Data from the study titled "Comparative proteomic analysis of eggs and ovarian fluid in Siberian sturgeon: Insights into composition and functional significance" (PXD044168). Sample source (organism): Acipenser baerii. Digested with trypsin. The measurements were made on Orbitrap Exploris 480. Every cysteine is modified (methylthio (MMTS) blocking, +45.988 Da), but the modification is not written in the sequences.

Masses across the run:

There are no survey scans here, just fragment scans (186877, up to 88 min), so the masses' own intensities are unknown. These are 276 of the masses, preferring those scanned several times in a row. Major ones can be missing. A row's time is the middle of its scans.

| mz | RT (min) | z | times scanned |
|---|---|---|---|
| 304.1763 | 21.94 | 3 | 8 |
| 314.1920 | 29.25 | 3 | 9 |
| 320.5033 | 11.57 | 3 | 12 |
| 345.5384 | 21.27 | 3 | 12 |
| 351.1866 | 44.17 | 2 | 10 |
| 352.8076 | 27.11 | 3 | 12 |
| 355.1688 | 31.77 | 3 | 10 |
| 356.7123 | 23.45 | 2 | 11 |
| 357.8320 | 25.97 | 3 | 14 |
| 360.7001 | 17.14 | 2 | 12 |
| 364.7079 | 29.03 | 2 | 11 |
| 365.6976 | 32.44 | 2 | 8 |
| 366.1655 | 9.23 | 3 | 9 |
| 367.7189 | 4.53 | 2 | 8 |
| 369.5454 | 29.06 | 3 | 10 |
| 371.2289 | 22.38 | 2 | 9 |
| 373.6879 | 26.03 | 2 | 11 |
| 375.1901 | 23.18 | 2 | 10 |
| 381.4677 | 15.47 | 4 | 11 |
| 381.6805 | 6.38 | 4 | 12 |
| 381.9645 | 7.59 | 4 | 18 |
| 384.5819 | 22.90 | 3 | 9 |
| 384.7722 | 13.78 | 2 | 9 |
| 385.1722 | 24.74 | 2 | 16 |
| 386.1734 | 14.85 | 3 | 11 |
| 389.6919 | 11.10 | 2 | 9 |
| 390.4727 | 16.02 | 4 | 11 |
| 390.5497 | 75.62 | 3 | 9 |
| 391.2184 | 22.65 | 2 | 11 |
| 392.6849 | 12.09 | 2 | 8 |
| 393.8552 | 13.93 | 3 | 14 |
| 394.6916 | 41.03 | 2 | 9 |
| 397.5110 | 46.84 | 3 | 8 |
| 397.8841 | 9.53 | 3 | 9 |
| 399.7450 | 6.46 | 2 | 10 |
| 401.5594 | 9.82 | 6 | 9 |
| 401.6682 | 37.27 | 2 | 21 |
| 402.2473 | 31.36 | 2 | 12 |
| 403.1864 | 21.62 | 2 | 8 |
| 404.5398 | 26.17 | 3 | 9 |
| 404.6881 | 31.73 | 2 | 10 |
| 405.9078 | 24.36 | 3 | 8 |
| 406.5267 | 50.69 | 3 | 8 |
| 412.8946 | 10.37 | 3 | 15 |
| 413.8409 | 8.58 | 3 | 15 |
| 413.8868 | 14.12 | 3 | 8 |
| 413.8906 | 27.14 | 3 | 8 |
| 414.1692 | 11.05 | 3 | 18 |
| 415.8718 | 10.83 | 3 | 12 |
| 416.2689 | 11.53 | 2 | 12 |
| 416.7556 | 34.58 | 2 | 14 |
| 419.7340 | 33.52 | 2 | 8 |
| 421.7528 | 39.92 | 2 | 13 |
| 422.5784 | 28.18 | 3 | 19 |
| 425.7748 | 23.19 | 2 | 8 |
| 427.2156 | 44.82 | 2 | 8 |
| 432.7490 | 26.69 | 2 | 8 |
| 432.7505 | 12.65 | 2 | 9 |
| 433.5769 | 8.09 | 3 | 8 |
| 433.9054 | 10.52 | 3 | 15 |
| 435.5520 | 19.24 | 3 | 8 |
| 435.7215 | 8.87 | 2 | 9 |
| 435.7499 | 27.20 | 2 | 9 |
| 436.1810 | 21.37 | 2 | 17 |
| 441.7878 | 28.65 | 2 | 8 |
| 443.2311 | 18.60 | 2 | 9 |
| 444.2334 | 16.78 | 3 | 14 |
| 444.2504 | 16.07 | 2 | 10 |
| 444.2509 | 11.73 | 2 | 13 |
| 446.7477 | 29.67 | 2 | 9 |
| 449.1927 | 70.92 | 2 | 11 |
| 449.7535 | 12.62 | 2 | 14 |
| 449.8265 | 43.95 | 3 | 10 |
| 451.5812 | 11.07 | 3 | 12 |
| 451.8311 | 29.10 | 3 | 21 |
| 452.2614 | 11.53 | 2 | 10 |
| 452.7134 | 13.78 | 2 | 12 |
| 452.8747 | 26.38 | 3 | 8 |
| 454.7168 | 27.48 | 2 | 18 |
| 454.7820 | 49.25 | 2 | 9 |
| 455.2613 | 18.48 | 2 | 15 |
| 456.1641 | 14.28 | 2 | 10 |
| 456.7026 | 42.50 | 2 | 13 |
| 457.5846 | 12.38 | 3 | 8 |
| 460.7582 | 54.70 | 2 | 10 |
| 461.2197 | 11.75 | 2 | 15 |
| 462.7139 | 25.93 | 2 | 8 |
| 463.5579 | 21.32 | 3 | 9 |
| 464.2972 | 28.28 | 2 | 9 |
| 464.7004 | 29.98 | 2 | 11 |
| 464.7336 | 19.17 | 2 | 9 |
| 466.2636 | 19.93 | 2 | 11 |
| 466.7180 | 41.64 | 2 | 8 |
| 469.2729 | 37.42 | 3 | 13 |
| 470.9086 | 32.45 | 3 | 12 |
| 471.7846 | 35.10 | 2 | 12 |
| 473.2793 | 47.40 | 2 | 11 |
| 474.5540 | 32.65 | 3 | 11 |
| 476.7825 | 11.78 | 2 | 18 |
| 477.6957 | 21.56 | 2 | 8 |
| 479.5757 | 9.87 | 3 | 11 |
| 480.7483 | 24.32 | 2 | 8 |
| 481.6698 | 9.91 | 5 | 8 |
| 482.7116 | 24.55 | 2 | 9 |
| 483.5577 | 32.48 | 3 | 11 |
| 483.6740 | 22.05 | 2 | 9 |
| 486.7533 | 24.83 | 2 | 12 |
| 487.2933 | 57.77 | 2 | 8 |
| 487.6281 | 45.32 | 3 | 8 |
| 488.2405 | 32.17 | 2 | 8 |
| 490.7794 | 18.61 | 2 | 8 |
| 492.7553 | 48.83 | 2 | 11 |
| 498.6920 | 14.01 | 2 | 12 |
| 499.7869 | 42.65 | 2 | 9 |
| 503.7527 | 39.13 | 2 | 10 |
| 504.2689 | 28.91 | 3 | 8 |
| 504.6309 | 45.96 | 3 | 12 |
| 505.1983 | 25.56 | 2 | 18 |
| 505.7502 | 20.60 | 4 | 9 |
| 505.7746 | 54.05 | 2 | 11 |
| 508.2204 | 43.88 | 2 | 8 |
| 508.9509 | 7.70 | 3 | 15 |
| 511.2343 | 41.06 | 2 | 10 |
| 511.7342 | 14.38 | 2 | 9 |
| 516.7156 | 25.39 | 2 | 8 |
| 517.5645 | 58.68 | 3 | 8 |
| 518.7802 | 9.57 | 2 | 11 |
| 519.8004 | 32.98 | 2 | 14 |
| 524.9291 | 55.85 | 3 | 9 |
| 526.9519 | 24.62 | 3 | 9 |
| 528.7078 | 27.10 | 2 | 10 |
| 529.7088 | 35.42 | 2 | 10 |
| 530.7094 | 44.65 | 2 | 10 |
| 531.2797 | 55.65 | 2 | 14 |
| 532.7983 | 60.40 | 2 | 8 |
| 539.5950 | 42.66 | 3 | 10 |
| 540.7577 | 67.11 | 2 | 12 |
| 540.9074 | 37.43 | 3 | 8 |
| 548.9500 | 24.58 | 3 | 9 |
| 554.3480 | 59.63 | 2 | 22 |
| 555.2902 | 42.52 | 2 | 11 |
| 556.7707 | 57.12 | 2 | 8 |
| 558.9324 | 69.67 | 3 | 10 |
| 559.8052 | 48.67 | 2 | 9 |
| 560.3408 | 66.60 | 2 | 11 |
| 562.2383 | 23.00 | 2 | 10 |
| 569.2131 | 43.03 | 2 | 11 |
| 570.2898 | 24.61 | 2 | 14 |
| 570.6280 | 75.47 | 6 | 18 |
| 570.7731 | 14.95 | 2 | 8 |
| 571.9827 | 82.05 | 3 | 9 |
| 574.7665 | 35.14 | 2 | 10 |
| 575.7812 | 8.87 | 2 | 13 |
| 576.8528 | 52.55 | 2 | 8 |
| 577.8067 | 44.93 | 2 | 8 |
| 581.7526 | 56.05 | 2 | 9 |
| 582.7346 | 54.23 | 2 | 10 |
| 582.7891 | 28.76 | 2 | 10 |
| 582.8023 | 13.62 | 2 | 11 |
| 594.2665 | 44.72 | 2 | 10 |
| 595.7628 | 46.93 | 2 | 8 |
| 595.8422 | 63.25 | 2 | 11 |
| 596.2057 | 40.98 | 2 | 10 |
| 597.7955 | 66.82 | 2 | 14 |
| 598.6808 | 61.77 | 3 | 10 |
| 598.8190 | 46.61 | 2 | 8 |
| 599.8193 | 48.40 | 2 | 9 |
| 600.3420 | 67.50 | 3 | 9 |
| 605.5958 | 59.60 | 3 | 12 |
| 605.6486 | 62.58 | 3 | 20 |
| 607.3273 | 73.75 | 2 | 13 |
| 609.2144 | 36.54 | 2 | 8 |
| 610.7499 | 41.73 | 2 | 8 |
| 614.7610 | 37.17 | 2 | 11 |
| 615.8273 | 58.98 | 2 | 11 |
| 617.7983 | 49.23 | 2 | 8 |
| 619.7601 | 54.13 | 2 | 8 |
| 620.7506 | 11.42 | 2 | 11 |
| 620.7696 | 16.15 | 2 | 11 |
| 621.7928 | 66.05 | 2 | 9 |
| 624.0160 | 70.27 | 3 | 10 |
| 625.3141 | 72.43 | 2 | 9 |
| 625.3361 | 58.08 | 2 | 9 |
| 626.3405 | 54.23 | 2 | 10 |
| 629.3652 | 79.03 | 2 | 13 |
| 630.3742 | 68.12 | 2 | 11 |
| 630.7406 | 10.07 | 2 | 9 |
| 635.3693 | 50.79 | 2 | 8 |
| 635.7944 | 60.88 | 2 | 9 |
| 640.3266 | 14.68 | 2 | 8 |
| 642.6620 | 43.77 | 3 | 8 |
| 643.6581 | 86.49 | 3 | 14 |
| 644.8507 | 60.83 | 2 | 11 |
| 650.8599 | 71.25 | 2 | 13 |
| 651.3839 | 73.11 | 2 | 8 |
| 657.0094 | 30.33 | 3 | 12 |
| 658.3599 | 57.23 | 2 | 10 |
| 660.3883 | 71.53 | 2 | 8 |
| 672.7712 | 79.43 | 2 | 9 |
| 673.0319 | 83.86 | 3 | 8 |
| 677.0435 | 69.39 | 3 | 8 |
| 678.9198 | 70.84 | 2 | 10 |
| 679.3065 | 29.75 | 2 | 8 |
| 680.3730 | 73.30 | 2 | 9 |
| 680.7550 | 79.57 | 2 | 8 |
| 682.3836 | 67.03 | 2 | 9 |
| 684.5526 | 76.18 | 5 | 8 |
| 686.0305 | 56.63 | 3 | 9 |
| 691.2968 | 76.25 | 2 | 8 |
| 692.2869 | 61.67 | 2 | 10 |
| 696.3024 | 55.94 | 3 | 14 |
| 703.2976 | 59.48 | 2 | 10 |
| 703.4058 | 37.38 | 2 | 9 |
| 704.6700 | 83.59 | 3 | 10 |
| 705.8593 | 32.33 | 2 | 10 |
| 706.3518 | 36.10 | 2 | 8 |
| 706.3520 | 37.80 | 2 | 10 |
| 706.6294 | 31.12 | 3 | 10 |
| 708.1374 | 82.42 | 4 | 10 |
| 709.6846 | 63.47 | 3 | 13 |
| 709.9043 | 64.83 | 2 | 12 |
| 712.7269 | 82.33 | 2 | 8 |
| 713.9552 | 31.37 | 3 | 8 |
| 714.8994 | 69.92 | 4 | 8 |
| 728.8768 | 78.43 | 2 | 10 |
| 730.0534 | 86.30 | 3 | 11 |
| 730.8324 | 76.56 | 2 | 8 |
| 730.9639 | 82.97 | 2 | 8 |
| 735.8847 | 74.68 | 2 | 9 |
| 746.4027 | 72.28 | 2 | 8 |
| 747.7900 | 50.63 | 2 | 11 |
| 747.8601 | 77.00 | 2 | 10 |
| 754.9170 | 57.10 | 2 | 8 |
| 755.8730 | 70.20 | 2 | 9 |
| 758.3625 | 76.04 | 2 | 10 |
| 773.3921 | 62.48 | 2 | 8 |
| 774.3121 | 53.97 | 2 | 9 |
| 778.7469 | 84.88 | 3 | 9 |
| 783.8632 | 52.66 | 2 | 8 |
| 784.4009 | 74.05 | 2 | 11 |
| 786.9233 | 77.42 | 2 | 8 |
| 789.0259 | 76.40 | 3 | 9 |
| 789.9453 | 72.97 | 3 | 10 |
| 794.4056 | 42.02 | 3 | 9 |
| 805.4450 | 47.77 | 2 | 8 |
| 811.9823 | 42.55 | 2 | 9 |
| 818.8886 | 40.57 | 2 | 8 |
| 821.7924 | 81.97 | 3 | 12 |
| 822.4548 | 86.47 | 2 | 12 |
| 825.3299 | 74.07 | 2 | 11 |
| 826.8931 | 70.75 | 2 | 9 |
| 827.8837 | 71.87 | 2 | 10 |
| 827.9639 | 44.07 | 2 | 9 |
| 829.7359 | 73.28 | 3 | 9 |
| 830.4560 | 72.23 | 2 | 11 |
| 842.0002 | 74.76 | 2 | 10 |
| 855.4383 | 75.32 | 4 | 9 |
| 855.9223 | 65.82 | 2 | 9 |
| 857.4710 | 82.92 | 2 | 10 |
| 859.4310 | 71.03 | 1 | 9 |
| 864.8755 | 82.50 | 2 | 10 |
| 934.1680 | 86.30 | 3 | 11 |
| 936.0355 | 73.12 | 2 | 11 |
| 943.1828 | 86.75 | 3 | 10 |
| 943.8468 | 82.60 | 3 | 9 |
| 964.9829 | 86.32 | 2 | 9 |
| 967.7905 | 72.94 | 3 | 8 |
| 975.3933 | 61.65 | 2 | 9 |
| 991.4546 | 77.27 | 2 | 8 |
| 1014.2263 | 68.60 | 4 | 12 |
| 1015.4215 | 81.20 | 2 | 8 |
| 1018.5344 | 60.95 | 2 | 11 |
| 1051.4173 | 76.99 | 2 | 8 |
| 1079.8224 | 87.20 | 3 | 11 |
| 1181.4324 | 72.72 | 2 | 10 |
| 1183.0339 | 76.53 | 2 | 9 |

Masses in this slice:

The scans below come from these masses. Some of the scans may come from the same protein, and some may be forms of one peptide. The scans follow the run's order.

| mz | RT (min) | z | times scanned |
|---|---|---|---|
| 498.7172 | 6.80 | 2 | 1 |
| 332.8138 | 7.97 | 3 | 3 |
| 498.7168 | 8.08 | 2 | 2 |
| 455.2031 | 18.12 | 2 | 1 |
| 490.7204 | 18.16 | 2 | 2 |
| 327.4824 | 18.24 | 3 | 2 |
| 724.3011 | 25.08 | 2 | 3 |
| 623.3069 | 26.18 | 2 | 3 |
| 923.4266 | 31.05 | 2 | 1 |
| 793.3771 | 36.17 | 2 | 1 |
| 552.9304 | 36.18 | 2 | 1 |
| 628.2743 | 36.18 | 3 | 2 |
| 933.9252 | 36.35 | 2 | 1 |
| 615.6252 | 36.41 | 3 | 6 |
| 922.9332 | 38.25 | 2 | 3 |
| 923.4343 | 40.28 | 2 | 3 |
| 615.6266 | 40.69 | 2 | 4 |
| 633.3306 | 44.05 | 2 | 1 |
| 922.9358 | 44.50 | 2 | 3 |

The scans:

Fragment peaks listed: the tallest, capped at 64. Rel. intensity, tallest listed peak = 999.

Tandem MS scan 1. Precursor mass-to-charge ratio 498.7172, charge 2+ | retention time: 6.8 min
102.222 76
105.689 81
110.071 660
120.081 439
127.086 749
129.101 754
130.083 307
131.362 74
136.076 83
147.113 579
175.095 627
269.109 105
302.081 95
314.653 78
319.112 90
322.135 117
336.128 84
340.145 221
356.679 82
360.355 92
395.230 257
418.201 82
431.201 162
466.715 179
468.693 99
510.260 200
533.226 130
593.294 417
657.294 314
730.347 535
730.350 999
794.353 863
Suggested sequence: AMHM[Oxidation]DTFK
Probability: 0.99
Next best: none close
Marked peaks:
147.113  y1
395.230  y3
510.260  y4
657.294  y5
794.353  y6
340.145  b3
129.101  y1-H2O
593.294  y5-CH4SO
730.350  y6-CH4SO
322.135  b3-H2O
110.071  imm H
120.081  imm F

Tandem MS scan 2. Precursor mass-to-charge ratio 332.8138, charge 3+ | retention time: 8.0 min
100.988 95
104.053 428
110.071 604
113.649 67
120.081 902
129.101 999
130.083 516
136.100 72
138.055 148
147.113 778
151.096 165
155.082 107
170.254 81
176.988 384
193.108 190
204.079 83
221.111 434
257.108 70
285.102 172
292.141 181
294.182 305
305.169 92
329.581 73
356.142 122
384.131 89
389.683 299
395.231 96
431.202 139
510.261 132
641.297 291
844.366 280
The same neutral mass as scan 1, at another charge. A modification may sit on another residue here, which would move the fragments between the two sites. Recurring here: that scan's y1, y3 and y4.
Suggested sequence: AM[Oxidation]HMDTFK
Probability: 0.99
Next best: none close
Marked peaks:
147.113  y1
294.182  y2
395.231  y3
510.261  y4
641.297  y5
389.683  y6(2+)
356.142  b3
129.101  y1-H2O
155.082  b2-CH4SO
292.141  b3-CH4SO
257.108  int M[Oxidation]H-CO
285.102  int M[Oxidation]H
104.053  imm M
110.071  imm H
120.081  imm F

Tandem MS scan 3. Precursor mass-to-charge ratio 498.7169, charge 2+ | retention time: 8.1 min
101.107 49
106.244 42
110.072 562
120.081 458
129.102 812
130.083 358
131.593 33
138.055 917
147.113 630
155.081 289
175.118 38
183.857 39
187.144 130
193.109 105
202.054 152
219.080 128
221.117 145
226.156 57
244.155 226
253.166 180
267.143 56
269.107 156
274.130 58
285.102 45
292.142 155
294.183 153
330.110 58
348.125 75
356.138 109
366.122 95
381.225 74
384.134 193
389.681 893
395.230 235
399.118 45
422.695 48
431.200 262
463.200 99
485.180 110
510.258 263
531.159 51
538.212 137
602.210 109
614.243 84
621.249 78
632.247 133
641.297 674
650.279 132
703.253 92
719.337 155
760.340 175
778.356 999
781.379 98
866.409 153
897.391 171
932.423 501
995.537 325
Same neutral mass as scan 2, in a different charge state and at about the same time. The peaks in common include that scan's b3, y1, y2, y3, y4, y5 and y6(2+).
Suggested sequence: AM[Oxidation]HMDTFK
Probability: 0.99
Next best: none close
Marked peaks:
147.113  y1
294.183  y2
395.230  y3
510.258  y4
641.297  y5
778.356  y6
389.681  y6(2+)
463.200  y7(2+)
219.080  b2
356.138  b3
602.210  b5
703.253  b6
129.102  y1-H2O
760.340  y6-H2O
431.200  y7-CH4SO(2+)
155.081  b2-CH4SO
292.142  b3-CH4SO
538.212  b5-CH4SO
269.107  int HM
285.102  int M[Oxidation]H
330.110  int MDT-H2O
348.125  int MDT
384.134  int HMD
485.180  int HMDT
101.107  imm K
110.072  imm H
120.081  imm F

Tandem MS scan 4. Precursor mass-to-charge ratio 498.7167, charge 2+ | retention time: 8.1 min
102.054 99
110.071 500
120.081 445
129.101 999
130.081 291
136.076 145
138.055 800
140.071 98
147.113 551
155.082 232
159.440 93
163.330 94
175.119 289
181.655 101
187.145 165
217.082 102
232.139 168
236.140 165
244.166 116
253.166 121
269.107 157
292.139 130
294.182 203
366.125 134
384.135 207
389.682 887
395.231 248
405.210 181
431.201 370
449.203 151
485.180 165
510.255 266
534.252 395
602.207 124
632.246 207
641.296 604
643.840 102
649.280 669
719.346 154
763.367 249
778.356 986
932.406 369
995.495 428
Same precursor as scan 3 and at about the same time. Shared peaks include scan 3's b5, y1, y2, y3, y4, y5, y6 and y6(2+).
Suggested sequence: AM[Oxidation]HMDTFK
Probability: 0.99
Next best: none close
Marked peaks:
147.113  y1
294.182  y2
395.231  y3
510.255  y4
641.296  y5
778.356  y6
389.682  y6(2+)
602.207  b5
129.101  y1-H2O
155.082  b2-CH4SO
292.139  b3-CH4SO
384.135  int HMD
485.180  int HMDT
110.071  imm H
120.081  imm F

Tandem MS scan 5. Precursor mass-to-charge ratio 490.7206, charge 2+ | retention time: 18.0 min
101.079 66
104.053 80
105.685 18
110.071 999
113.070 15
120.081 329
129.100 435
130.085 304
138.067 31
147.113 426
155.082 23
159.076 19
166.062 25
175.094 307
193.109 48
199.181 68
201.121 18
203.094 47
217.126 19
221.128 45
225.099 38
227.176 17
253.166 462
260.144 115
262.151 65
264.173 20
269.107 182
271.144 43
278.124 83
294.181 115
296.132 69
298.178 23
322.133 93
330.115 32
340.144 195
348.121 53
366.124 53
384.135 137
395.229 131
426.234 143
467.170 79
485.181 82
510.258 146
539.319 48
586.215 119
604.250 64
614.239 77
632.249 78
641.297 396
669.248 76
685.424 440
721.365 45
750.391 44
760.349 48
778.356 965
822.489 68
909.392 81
Relative to scan 4, this peptide measures about 15.99 Da lighter. The peaks in common include that scan's y1, y2, y3, y4, y5 and y6. Moved by the same mass: scan 4's b5 to 586.215.
Suggested sequence: AMHMDTFK
Probability: 0.99
Next best: none close
Marked peaks:
147.113  y1
294.181  y2
395.229  y3
510.258  y4
641.297  y5
778.356  y6
909.392  y7
340.144  b3
586.215  b5
130.085  y1-NH3
760.349  y6-H2O
322.133  b3-H2O
669.248  b6-H2O
269.107  int MH
348.121  int MDT
384.135  int HMD
485.181  int HMDT
104.053  imm M
110.071  imm H
120.081  imm F

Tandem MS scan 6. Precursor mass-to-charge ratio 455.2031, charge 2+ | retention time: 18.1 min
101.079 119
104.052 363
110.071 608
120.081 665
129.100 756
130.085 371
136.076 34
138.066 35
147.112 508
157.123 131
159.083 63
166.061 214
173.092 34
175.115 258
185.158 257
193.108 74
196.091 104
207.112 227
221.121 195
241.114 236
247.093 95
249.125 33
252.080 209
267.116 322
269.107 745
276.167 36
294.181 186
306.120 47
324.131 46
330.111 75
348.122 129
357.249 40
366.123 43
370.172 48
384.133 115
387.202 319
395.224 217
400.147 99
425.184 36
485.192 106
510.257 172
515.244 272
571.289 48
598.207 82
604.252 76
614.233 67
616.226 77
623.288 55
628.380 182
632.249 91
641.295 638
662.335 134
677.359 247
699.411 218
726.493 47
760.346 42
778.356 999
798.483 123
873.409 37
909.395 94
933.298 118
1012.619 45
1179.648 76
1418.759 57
Relative to scan 5, this peptide measures about 71.03 Da lighter. Recurring here: scan 5's y1, y2, y3, y4, y5 and y6. Shifted by that mass: scan 5's b3 to 269.107 (b2 here).
Suggested sequence: MHMDTFK
Probability: 0.99
Next best: none close
Marked peaks:
147.112  y1
294.181  y2
395.224  y3
510.257  y4
641.295  y5
778.356  y6
269.107  b2
400.147  b3
616.226  b5
130.085  y1-NH3
623.288  y5-H2O
760.346  y6-H2O
598.207  b5-H2O
241.114  a2
909.395  precursor
249.125  int TF
330.111  int MDT-H2O
348.122  int MDT
384.133  int HMD
104.052  imm M
110.071  imm H
120.081  imm F

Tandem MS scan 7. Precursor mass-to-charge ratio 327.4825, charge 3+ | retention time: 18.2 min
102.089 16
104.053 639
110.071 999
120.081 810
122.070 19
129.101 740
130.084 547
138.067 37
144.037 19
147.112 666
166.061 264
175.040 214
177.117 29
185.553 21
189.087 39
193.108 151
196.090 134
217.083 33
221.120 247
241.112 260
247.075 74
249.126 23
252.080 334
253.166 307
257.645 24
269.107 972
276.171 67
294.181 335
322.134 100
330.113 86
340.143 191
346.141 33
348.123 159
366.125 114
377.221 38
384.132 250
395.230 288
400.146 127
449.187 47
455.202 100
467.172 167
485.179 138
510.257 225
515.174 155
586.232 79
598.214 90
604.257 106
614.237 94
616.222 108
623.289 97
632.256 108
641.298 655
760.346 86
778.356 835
Same neutral mass as scan 5, at another charge and at about the same time. Shared peaks include that scan's b3, y1, y2, y3, y4, y5 and y6.
Suggested sequence: AMHMDTFK
Probability: 0.99
Next best: none close
Marked peaks:
147.112  y1
294.181  y2
395.230  y3
510.257  y4
641.298  y5
778.356  y6
455.202  y7(2+)
340.143  b3
129.101  y1-H2O
130.084  y1-NH3
276.171  y2-H2O
377.221  y3-H2O
623.289  y5-H2O
760.346  y6-H2O
322.134  b3-H2O
189.087  int DT-CO
217.083  int DT
241.112  int MH-CO
247.075  int MD
269.107  int MH
330.113  int MDT-H2O
348.123  int MDT
384.132  int HMD
400.146  int MHM
485.179  int HMDT
515.174  int MHMD
104.053  imm M
110.071  imm H
120.081  imm F

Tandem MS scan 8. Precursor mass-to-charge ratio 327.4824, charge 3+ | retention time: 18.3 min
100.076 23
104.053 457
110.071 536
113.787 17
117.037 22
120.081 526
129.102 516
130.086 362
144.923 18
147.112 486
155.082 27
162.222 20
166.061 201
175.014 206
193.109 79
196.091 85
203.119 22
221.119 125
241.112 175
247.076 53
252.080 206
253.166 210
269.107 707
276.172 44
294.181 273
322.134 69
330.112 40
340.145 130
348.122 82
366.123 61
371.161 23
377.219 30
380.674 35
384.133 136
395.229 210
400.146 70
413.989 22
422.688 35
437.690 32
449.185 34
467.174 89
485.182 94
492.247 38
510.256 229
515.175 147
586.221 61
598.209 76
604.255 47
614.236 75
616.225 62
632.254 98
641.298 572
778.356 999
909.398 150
The same precursor as scan 7 and at about the same time. Shared peaks include that scan's b3, y1, y2, y3, y4, y5 and y6.
Suggested sequence: AMHMDTFK
Probability: 0.99
Next best: none close
Marked peaks:
147.112  y1
294.181  y2
395.229  y3
510.256  y4
641.298  y5
778.356  y6
909.398  y7
340.145  b3
129.102  y1-H2O
130.086  y1-NH3
276.172  y2-H2O
377.219  y3-H2O
492.247  y4-H2O
380.674  y6-H2O(2+)
322.134  b3-H2O
241.112  int MH-CO
247.076  int MD
269.107  int MH
330.112  int MDT-H2O
348.122  int MDT
384.133  int HMD
400.146  int MHM
485.182  int HMDT
515.175  int MHMD
104.053  imm M
110.071  imm H
120.081  imm F

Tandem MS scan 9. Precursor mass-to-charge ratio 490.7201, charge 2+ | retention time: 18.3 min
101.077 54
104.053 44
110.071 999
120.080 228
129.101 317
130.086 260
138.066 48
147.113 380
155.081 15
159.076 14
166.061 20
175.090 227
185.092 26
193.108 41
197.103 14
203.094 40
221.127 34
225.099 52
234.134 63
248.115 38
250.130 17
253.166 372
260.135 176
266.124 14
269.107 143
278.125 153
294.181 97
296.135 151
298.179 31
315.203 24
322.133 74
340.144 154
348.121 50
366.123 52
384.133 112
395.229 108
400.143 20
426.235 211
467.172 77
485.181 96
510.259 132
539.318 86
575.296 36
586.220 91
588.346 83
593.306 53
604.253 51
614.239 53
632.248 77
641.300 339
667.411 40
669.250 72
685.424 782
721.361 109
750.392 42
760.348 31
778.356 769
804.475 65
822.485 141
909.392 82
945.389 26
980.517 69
Same neutral mass as scan 7, at another charge and at about the same time. Recurring here: that scan's b3, y1, y2, y3, y4, y5 and y6.
Suggested sequence: AMHMDTFK
Probability: 0.99
Next best: none close
Marked peaks:
147.113  y1
294.181  y2
395.229  y3
510.259  y4
641.300  y5
778.356  y6
909.392  y7
340.144  b3
129.101  y1-H2O
130.086  y1-NH3
760.348  y6-H2O
322.133  b3-H2O
669.250  b6-H2O
175.090  a2
269.107  int MH
348.121  int MDT
384.133  int HMD
485.181  int HMDT
104.053  imm M
110.071  imm H
120.080  imm F

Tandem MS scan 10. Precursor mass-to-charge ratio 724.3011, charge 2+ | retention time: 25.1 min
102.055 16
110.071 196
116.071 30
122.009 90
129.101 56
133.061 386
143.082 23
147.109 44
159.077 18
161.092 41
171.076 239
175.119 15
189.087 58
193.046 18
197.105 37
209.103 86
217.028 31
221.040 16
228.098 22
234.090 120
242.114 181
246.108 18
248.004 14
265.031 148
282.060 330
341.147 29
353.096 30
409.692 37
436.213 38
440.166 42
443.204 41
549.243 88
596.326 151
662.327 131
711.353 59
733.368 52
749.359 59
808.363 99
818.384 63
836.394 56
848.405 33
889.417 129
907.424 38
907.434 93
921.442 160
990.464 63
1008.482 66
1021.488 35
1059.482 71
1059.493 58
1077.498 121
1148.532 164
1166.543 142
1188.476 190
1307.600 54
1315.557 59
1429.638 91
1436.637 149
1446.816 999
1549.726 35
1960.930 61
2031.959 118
Suggested sequence: STAPENHALSSACN
Probability: 0.99
Next best: none close
Marked peaks:
133.061  y1
282.060  y2
353.096  y3
1188.476  y11
189.087  b2
808.363  b8
921.442  b9
1008.482  b10
1166.543  b12
1315.557  b13
265.031  y2-NH3
171.076  b2-H2O
242.114  b3-H2O
990.464  b10-H2O
1077.498  b11-H2O
1148.532  b12-H2O
161.092  a2
159.077  int SA
193.046  int AC-CO
209.103  int HA
221.040  int AC
228.098  int SSA-H2O
246.108  int SSA
341.147  int PEN
549.243  int PENHA
662.327  int PENHAL
102.055  imm E
110.071  imm H

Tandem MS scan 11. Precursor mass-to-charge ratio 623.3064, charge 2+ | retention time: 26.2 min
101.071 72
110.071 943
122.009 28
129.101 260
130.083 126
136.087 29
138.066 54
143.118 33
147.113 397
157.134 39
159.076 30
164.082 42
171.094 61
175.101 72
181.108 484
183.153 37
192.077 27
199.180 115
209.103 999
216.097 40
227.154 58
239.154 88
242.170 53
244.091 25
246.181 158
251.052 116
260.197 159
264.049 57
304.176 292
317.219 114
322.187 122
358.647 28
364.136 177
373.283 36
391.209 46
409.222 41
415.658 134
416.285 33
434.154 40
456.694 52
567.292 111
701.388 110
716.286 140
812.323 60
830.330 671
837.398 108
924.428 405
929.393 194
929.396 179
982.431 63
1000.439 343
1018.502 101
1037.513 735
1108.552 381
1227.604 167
Suggested sequence: HALSSACNVAVK
Probability: 0.99
Next best: none close
Marked peaks:
147.113  y1
246.181  y2
317.219  y3
416.285  y4
837.398  y8
924.428  y9
1037.513  y10
1108.552  y11
209.103  b2
322.187  b3
409.222  b4
567.292  b6
716.286  b7
358.647  b7(2+)
830.330  b8
929.396  b9
1000.439  b10
129.101  y1-H2O
304.176  b3-H2O
391.209  b4-H2O
812.323  b8-H2O
456.694  b9-NH3(2+)
982.431  b10-H2O
181.108  a2
159.076  int SA
264.049  int CN
434.154  int ACNV
110.071  imm H

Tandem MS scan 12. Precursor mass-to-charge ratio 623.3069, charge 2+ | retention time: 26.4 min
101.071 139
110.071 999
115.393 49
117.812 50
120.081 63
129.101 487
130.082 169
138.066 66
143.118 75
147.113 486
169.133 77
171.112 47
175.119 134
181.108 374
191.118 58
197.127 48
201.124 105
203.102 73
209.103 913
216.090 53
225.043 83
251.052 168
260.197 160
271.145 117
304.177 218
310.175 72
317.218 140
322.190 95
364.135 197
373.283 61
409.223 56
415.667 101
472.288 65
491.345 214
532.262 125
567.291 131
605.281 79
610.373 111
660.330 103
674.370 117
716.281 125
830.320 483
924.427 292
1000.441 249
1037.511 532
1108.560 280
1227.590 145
Same precursor as scan 11 and at about the same time. Recurring here: scan 11's b7, b8, b10, y1, y3, y9, y10 and y11.
Suggested sequence: HALSSACNVAVK
Probability: 0.99
Next best: none close
Marked peaks:
147.113  y1
317.218  y3
924.427  y9
1037.511  y10
1108.560  y11
209.103  b2
322.190  b3
409.223  b4
567.291  b6
716.281  b7
830.320  b8
415.667  b8(2+)
1000.441  b10
129.101  y1-H2O
304.177  b3-H2O
181.108  a2
143.118  int VA-CO
171.112  int VA
201.124  int LS
110.071  imm H

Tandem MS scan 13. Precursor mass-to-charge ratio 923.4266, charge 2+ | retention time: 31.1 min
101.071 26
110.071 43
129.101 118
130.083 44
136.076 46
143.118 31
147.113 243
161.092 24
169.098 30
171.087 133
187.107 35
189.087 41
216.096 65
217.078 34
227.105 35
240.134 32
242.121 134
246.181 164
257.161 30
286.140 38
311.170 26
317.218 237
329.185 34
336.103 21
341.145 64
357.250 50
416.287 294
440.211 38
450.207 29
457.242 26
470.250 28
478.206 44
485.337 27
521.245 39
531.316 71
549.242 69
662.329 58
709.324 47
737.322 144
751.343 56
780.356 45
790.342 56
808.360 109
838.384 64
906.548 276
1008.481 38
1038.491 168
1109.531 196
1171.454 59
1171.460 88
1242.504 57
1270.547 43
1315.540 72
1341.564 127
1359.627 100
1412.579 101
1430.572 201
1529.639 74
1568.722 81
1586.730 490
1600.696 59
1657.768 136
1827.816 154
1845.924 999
Against scan 10, the neutral mass is about 398.25 Da heavier. Recurring here: scan 10's b2, b8, b10 and b13. Shifted by that mass: scan 10's y1 to 531.316 (y5 here), y3 to 751.343 (y7 here), y11 to 1586.730 (y15 here).
Suggested sequence: STAPENHALSSACN[Deamidated]VAVK
Probability: 0.99
Next best: none close
Marked peaks:
147.113  y1
246.181  y2
317.218  y3
416.287  y4
531.316  y5
751.343  y7
838.384  y8
1038.491  y10
1109.531  y11
1586.730  y15
1657.768  y16
189.087  b2
737.322  b7
808.360  b8
1008.481  b10
1315.540  b13
1430.572  b14
1529.639  b15
129.101  y1-H2O
1568.722  y15-H2O
790.342  b8-H2O
161.092  a2
709.324  a7
169.098  int AP
227.105  int PE
286.140  int N[Deamidated]VA
341.145  int PEN
478.206  int PENH
549.242  int PENHA
662.329  int PENHAL
110.071  imm H

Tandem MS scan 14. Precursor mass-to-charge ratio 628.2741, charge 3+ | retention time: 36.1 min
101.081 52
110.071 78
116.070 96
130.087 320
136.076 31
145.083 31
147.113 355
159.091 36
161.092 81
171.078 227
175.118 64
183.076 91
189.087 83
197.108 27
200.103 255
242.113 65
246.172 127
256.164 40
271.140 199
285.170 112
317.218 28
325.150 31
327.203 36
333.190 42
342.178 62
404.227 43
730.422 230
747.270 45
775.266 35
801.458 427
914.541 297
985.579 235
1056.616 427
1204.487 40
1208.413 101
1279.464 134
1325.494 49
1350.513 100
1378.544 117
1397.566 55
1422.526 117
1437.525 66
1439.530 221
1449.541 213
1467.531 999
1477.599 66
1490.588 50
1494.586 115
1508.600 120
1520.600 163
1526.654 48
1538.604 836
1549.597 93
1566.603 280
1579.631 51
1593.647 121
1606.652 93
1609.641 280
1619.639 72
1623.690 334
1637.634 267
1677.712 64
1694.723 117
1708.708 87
Compared with scan 13, this peptide measures about 36.96 Da heavier. The peaks in common include scan 13's b2, y1 and y3. Moved by the same mass: scan 13's b14 to 1467.531, b15 to 1566.603, y15 to 1623.690, y16 to 1694.723.
Suggested sequence: STAPENHALSSACNVAVK with a calcium ion in place of two protons (+37.947 Da); the site is not settled
Probability: 0.90
Next best: none close
Marked peaks:
147.113  y1
317.218  y3
1526.654  y14
1623.690  y15
1694.723  y16
189.087  b2
775.266  b7
1204.487  b12
1467.531  b14
1566.603  b15
1637.634  b16
130.087  y1-NH3
1606.652  y15-NH3
1677.712  y16-NH3
171.078  b2-H2O
242.113  b3-H2O
1619.639  b16-H2O
161.092  a2
747.270  a7
1439.530  a14
1538.604  a15
1609.641  a16
110.071  imm H

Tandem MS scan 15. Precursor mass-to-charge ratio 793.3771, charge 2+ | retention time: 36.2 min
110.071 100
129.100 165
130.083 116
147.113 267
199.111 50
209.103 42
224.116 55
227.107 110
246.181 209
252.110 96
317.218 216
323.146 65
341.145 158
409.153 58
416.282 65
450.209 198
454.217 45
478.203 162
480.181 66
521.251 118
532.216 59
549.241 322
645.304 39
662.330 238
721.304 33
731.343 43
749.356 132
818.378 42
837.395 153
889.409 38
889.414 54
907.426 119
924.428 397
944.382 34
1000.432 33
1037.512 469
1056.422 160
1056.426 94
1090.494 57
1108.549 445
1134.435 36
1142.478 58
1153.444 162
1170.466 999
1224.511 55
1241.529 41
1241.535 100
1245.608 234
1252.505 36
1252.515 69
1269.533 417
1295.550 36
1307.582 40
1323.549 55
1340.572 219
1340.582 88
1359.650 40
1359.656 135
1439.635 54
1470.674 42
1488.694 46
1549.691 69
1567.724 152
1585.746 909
Compared with scan 12, the neutral mass is about 340.14 Da heavier. Shared peaks include scan 12's y1, y3, y9, y10 and y11. Moved by the same mass: scan 12's b2 to 549.241 (b5 here), b3 to 662.330 (b6 here), b4 to 749.356 (b7 here), b6 to 907.426 (b9 here), b7 to 1056.422 (b10 here).
Suggested sequence: PENHALSSACNVAVK
Probability: 0.99
Next best: none close
Marked peaks:
147.113  y1
246.181  y2
317.218  y3
416.282  y4
837.395  y8
924.428  y9
1037.512  y10
1108.549  y11
1245.608  y12
1359.650  y13
1488.694  y14
341.145  b3
478.203  b4
549.241  b5
662.330  b6
749.356  b7
907.426  b9
454.217  b9(2+)
1056.422  b10
1170.466  b11
1269.533  b12
1340.572  b13
1439.635  b14
1470.674  y14-H2O
532.216  b5-NH3
645.304  b6-NH3
731.343  b7-H2O
818.378  b8-H2O
889.414  b9-H2O
1153.444  b11-NH3
1252.505  b12-NH3
1323.549  b13-NH3
450.209  a4
1142.478  a11
1241.535  a12
1585.746  precursor
209.103  int HA
224.116  int NH-CO
252.110  int NH
323.146  int NHA
110.071  imm H

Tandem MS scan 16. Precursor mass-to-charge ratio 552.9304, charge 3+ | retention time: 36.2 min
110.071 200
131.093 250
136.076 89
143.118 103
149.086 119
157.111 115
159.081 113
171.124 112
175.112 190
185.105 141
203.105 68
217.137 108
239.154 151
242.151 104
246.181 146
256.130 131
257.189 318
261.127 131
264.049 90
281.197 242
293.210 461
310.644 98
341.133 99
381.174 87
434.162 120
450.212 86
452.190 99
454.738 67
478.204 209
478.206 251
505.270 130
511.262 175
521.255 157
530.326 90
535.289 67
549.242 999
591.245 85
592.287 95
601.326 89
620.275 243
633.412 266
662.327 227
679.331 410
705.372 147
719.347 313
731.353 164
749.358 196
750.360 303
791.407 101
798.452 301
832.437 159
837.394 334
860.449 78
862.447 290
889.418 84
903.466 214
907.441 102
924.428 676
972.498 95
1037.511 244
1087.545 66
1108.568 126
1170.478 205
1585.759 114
Relative to scan 15, this peptide measures about 71.03 Da heavier. The peaks in common include scan 15's y2, y8, y9, y10 and y11. Shifted by that mass: that scan's b4 to 549.242 (b5 here), b5 to 620.275 (b6 here).
Suggested sequence: APENHALSSACNVAVK
Probability: 0.99
Next best: none close
Marked peaks:
246.181  y2
530.326  y5
679.331  y6
750.360  y7
837.394  y8
924.428  y9
1037.511  y10
1108.568  y11
1585.759  y15
549.242  b5
620.275  b6
310.644  b6(2+)
907.441  b9
889.418  b9-H2O
592.287  a6
452.190  int ENHA
478.204  int PENH
662.327  int PENHAL
110.071  imm H

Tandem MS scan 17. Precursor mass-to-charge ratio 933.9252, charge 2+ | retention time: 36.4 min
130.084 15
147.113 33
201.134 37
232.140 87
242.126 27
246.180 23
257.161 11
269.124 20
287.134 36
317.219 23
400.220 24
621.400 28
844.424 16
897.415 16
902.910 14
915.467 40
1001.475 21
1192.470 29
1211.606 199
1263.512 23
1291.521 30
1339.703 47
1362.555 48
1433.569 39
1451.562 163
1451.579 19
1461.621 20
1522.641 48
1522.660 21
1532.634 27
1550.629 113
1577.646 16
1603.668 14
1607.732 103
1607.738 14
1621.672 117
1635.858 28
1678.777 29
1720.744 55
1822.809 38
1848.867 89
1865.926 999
Suggested sequence: STAPENHALSSACNVAVK + a sodium ion in place of a proton (+21.982 Da) (site open)
Probability: 0.40
Next best: none close
Marked peaks:
147.113  y1
246.180  y2
317.219  y3
1607.732  y15
1678.777  y16
1451.562  b14
1550.629  b15
1621.672  b16
1720.744  b17
1433.569  b14-H2O
1532.634  b15-H2O
1603.668  b16-H2O
1522.641  a15

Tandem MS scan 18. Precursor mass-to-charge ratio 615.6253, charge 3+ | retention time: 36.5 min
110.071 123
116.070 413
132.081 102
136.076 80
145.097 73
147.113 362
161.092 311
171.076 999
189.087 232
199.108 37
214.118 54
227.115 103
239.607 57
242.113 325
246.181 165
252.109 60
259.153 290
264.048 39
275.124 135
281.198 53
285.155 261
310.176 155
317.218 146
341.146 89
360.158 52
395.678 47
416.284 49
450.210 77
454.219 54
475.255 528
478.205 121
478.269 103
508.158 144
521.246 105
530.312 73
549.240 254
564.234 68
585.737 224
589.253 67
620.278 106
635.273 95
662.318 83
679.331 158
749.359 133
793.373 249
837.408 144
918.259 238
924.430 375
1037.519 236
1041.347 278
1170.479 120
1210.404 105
Compared with scan 13, this peptide measures about 0.98 Da lighter. Recurring here: scan 13's b2, y1, y2, y3 and y4. Shifted by that mass: scan 13's y8 to 837.408, y10 to 1037.519.
Suggested sequence: STAPENHALSSACNVAVK
Probability: 0.99
Next best: none close
Marked peaks:
147.113  y1
246.181  y2
317.218  y3
416.284  y4
679.331  y6
837.408  y8
924.430  y9
1037.519  y10
793.373  y15(2+)
189.087  b2
171.076  b2-H2O
242.113  b3-H2O
360.158  b7-H2O(2+)
395.678  b8-H2O(2+)
161.092  a2
214.118  int NV
252.109  int NH
264.048  int CN
285.155  int NVA
341.146  int PEN
478.205  int PENH
549.240  int PENHA
110.071  imm H

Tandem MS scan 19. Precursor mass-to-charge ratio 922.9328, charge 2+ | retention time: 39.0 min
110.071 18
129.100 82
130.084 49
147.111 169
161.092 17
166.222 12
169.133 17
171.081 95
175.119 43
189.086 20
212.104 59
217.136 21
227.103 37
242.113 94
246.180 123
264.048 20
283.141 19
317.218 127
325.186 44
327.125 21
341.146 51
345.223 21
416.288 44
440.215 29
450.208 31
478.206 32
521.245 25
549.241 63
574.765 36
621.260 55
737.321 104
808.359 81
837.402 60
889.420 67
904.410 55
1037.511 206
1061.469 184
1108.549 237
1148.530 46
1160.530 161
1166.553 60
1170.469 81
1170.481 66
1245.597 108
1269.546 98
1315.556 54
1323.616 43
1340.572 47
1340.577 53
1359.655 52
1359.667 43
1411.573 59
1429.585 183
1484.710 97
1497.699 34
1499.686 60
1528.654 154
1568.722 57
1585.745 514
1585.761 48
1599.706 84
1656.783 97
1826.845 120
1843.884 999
The same neutral mass as scan 18, in a different charge state, but 2 min later. Shared peaks include that scan's b2, y1, y2, y3, y4, y8 and y10.
Suggested sequence: STAPENHALSSACNVAVK
Probability: 0.99
Next best: none close
Marked peaks:
147.111  y1
246.180  y2
317.218  y3
416.288  y4
837.402  y8
1037.511  y10
1108.549  y11
1245.597  y12
1359.655  y13
1585.745  y15
1656.783  y16
189.086  b2
737.321  b7
808.359  b8
1166.553  b12
1315.556  b13
1429.585  b14
1528.654  b15
1599.706  b16
130.084  y1-NH3
1568.722  y15-NH3
242.113  b3-H2O
904.410  b9-NH3
1148.530  b12-H2O
574.765  b12-H2O(2+)
1411.573  b14-H2O
161.092  a2
227.103  int PE
264.048  int CN
341.146  int PEN
478.206  int PENH
549.241  int PENHA
110.071  imm H

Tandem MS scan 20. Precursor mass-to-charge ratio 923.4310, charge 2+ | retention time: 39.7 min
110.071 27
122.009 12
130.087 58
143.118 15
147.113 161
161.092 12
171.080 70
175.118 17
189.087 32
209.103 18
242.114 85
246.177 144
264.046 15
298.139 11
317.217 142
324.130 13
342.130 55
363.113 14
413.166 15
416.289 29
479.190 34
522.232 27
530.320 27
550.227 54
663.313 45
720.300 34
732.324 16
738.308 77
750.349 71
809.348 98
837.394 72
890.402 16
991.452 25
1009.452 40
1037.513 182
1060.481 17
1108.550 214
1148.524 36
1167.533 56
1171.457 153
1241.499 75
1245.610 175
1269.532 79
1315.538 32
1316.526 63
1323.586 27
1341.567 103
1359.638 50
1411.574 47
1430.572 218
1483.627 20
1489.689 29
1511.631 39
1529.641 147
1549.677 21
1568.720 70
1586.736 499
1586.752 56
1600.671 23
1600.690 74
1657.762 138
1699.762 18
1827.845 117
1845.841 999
The same precursor as scan 13, but 9 min later. A modification may sit on another residue here, which would move the fragments between the two sites. Shared peaks include that scan's b14, b15, y1, y2, y3, y4, y15 and y16.
Suggested sequence: STAPEN[Deamidated]HALSSACNVAVK
Probability: 0.85
Next best: none close
Marked peaks:
147.113  y1
246.177  y2
317.217  y3
416.289  y4
530.320  y5
750.349  y7
837.394  y8
1037.513  y10
1108.550  y11
1245.610  y12
1489.689  y14
1586.736  y15
1657.762  y16
189.087  b2
738.308  b7
809.348  b8
1009.452  b10
1167.533  b12
1316.526  b13
1430.572  b14
1529.641  b15
1600.671  b16
1699.762  b17
130.087  y1-NH3
1568.720  y15-H2O
171.080  b2-H2O
242.114  b3-H2O
720.300  b7-H2O
991.452  b10-H2O
1511.631  b15-H2O
161.092  a2
1845.841  precursor
209.103  int HA
264.046  int CN
298.139  int APE
324.130  int N[Deamidated]HA
342.130  int PEN[Deamidated]
363.113  int CNV
413.166  int APEN[Deamidated]
479.190  int PEN[Deamidated]H
550.227  int PEN[Deamidated]HA
663.313  int PEN[Deamidated]HAL
110.071  imm H

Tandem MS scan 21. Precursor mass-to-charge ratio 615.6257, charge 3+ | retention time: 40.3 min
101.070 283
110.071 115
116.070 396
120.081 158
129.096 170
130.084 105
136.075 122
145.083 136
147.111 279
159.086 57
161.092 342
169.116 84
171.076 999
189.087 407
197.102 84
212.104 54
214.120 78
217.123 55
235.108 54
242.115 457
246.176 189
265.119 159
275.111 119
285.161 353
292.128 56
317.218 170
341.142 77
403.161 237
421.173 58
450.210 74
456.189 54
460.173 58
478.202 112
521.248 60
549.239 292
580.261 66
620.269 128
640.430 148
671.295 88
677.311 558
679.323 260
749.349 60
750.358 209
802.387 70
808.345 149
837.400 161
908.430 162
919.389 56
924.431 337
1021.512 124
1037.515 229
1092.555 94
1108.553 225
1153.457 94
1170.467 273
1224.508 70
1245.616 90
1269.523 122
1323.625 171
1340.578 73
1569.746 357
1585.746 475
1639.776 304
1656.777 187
Same precursor as scan 18, but 4 min later. The peaks in common include scan 18's b2, y1, y3, y6, y8, y9 and y10.
Suggested sequence: STAPENHALSSACNVAVK
Probability: 0.99
Next best: none close
Marked peaks:
147.111  y1
317.218  y3
679.323  y6
750.358  y7
837.400  y8
924.431  y9
1037.515  y10
1108.553  y11
1245.616  y12
1585.746  y15
1656.777  y16
189.087  b2
808.345  b8
130.084  y1-NH3
1639.776  y16-NH3
171.076  b2-H2O
242.115  b3-H2O
161.092  a2
214.120  int NV
478.202  int PENH
549.239  int PENHA
110.071  imm H

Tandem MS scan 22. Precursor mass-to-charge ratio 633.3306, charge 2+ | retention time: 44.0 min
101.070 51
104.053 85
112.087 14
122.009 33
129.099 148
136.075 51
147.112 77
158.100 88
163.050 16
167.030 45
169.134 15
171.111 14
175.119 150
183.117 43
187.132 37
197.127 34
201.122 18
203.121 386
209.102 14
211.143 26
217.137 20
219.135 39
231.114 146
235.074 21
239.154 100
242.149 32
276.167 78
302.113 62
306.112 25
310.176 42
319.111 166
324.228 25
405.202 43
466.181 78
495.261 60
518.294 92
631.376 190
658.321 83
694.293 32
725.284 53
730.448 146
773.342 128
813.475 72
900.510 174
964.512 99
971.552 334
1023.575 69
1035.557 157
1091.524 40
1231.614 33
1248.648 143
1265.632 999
Suggested sequence: MVASM[Oxidation]VLLETR
Probability: 0.99
Next best: none close
Marked peaks:
175.119  y1
276.167  y2
405.202  y3
518.294  y4
631.376  y5
730.448  y6
964.512  y8
1035.557  y9
231.114  b2
900.510  y8-CH4SO
971.552  y9-CH4SO
203.121  a2
306.112  int ASM[Oxidation]
104.053  imm M
112.087  imm R-NH3

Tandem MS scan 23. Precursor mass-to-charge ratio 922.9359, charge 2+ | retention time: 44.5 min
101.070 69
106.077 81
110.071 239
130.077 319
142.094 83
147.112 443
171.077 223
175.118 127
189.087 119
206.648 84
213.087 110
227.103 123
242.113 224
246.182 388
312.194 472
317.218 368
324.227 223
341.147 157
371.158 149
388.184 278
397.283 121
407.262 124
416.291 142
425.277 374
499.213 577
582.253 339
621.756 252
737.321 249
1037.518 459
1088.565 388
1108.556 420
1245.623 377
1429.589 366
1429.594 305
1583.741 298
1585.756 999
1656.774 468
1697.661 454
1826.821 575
Same neutral mass as scan 21, at another charge, but 4 min later. The peaks in common include that scan's b2, y1, y3, y10, y11, y12, y15 and y16.
Suggested sequence: STAPENHALSSACNVAVK
Probability: 0.99
Next best: none close
Marked peaks:
147.112  y1
246.182  y2
317.218  y3
416.291  y4
1037.518  y10
1108.556  y11
1245.623  y12
1585.756  y15
1656.774  y16
189.087  b2
737.321  b7
1429.589  b14
171.077  b2-H2O
242.113  b3-H2O
582.253  b6-H2O
227.103  int PE
341.147  int PEN
110.071  imm H

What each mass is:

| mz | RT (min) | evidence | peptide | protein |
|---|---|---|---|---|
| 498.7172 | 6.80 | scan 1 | AMHM[Oxidation]DTFK | Vitellogenin (E1AW13) |
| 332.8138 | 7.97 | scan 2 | AM[Oxidation]HMDTFK | Vitellogenin (E1AW13) |
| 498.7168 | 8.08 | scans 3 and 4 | AM[Oxidation]HMDTFK | Vitellogenin (E1AW13) |
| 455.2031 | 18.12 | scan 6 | MHMDTFK | Vitellogenin (E1AW13) |
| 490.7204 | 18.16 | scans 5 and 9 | AMHMDTFK | Vitellogenin (E1AW13) |
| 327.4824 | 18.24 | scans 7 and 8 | AMHMDTFK | Vitellogenin (E1AW13) |
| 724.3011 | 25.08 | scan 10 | STAPENHALSSACN | Vitellogenin (E1AW13) |
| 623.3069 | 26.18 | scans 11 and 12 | HALSSACNVAVK | Vitellogenin (E1AW13) |
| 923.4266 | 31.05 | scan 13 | STAPENHALSSACN[Deamidated]VAVK | Vitellogenin (E1AW13) |
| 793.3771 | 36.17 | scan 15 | PENHALSSACNVAVK | Vitellogenin (E1AW13) |
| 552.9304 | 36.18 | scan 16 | APENHALSSACNVAVK | Vitellogenin (E1AW13) |
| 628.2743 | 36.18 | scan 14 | STAPENHALSSACNVAVK with a calcium ion in place of two protons (+37.947 Da) (unlocalised) | Vitellogenin (E1AW13) |
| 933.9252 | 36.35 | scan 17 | STAPENHALSSACNVAVK + a sodium ion in place of a proton (+21.982 Da) (site open) (only a guess) | Vitellogenin (E1AW13), if the peptide is right |
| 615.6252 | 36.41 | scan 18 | STAPENHALSSACNVAVK | Vitellogenin (E1AW13) |
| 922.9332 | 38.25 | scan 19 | STAPENHALSSACNVAVK | Vitellogenin (E1AW13) |
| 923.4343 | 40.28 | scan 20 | STAPEN[Deamidated]HALSSACNVAVK | Vitellogenin (E1AW13) |
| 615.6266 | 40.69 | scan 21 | STAPENHALSSACNVAVK | Vitellogenin (E1AW13) |
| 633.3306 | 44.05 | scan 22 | MVASM[Oxidation]VLLETR | Vitellogenin (E1AW13) |
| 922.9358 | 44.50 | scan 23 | STAPENHALSSACNVAVK | Vitellogenin (E1AW13) |

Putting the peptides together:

- Scans 1, 2, 3, 4, 5, 6, 7, 8, 9, 10, 11, 12, 13, 14, 15, 16, 18, 19, 20, 21, 22 and 23: 8 peptides of Vitellogenin (E1AW13, Acipenser baerii). These scans cover residues 537-547, 582-599 and 615-622 of its 1669 residues. Scan 17 may belong here too.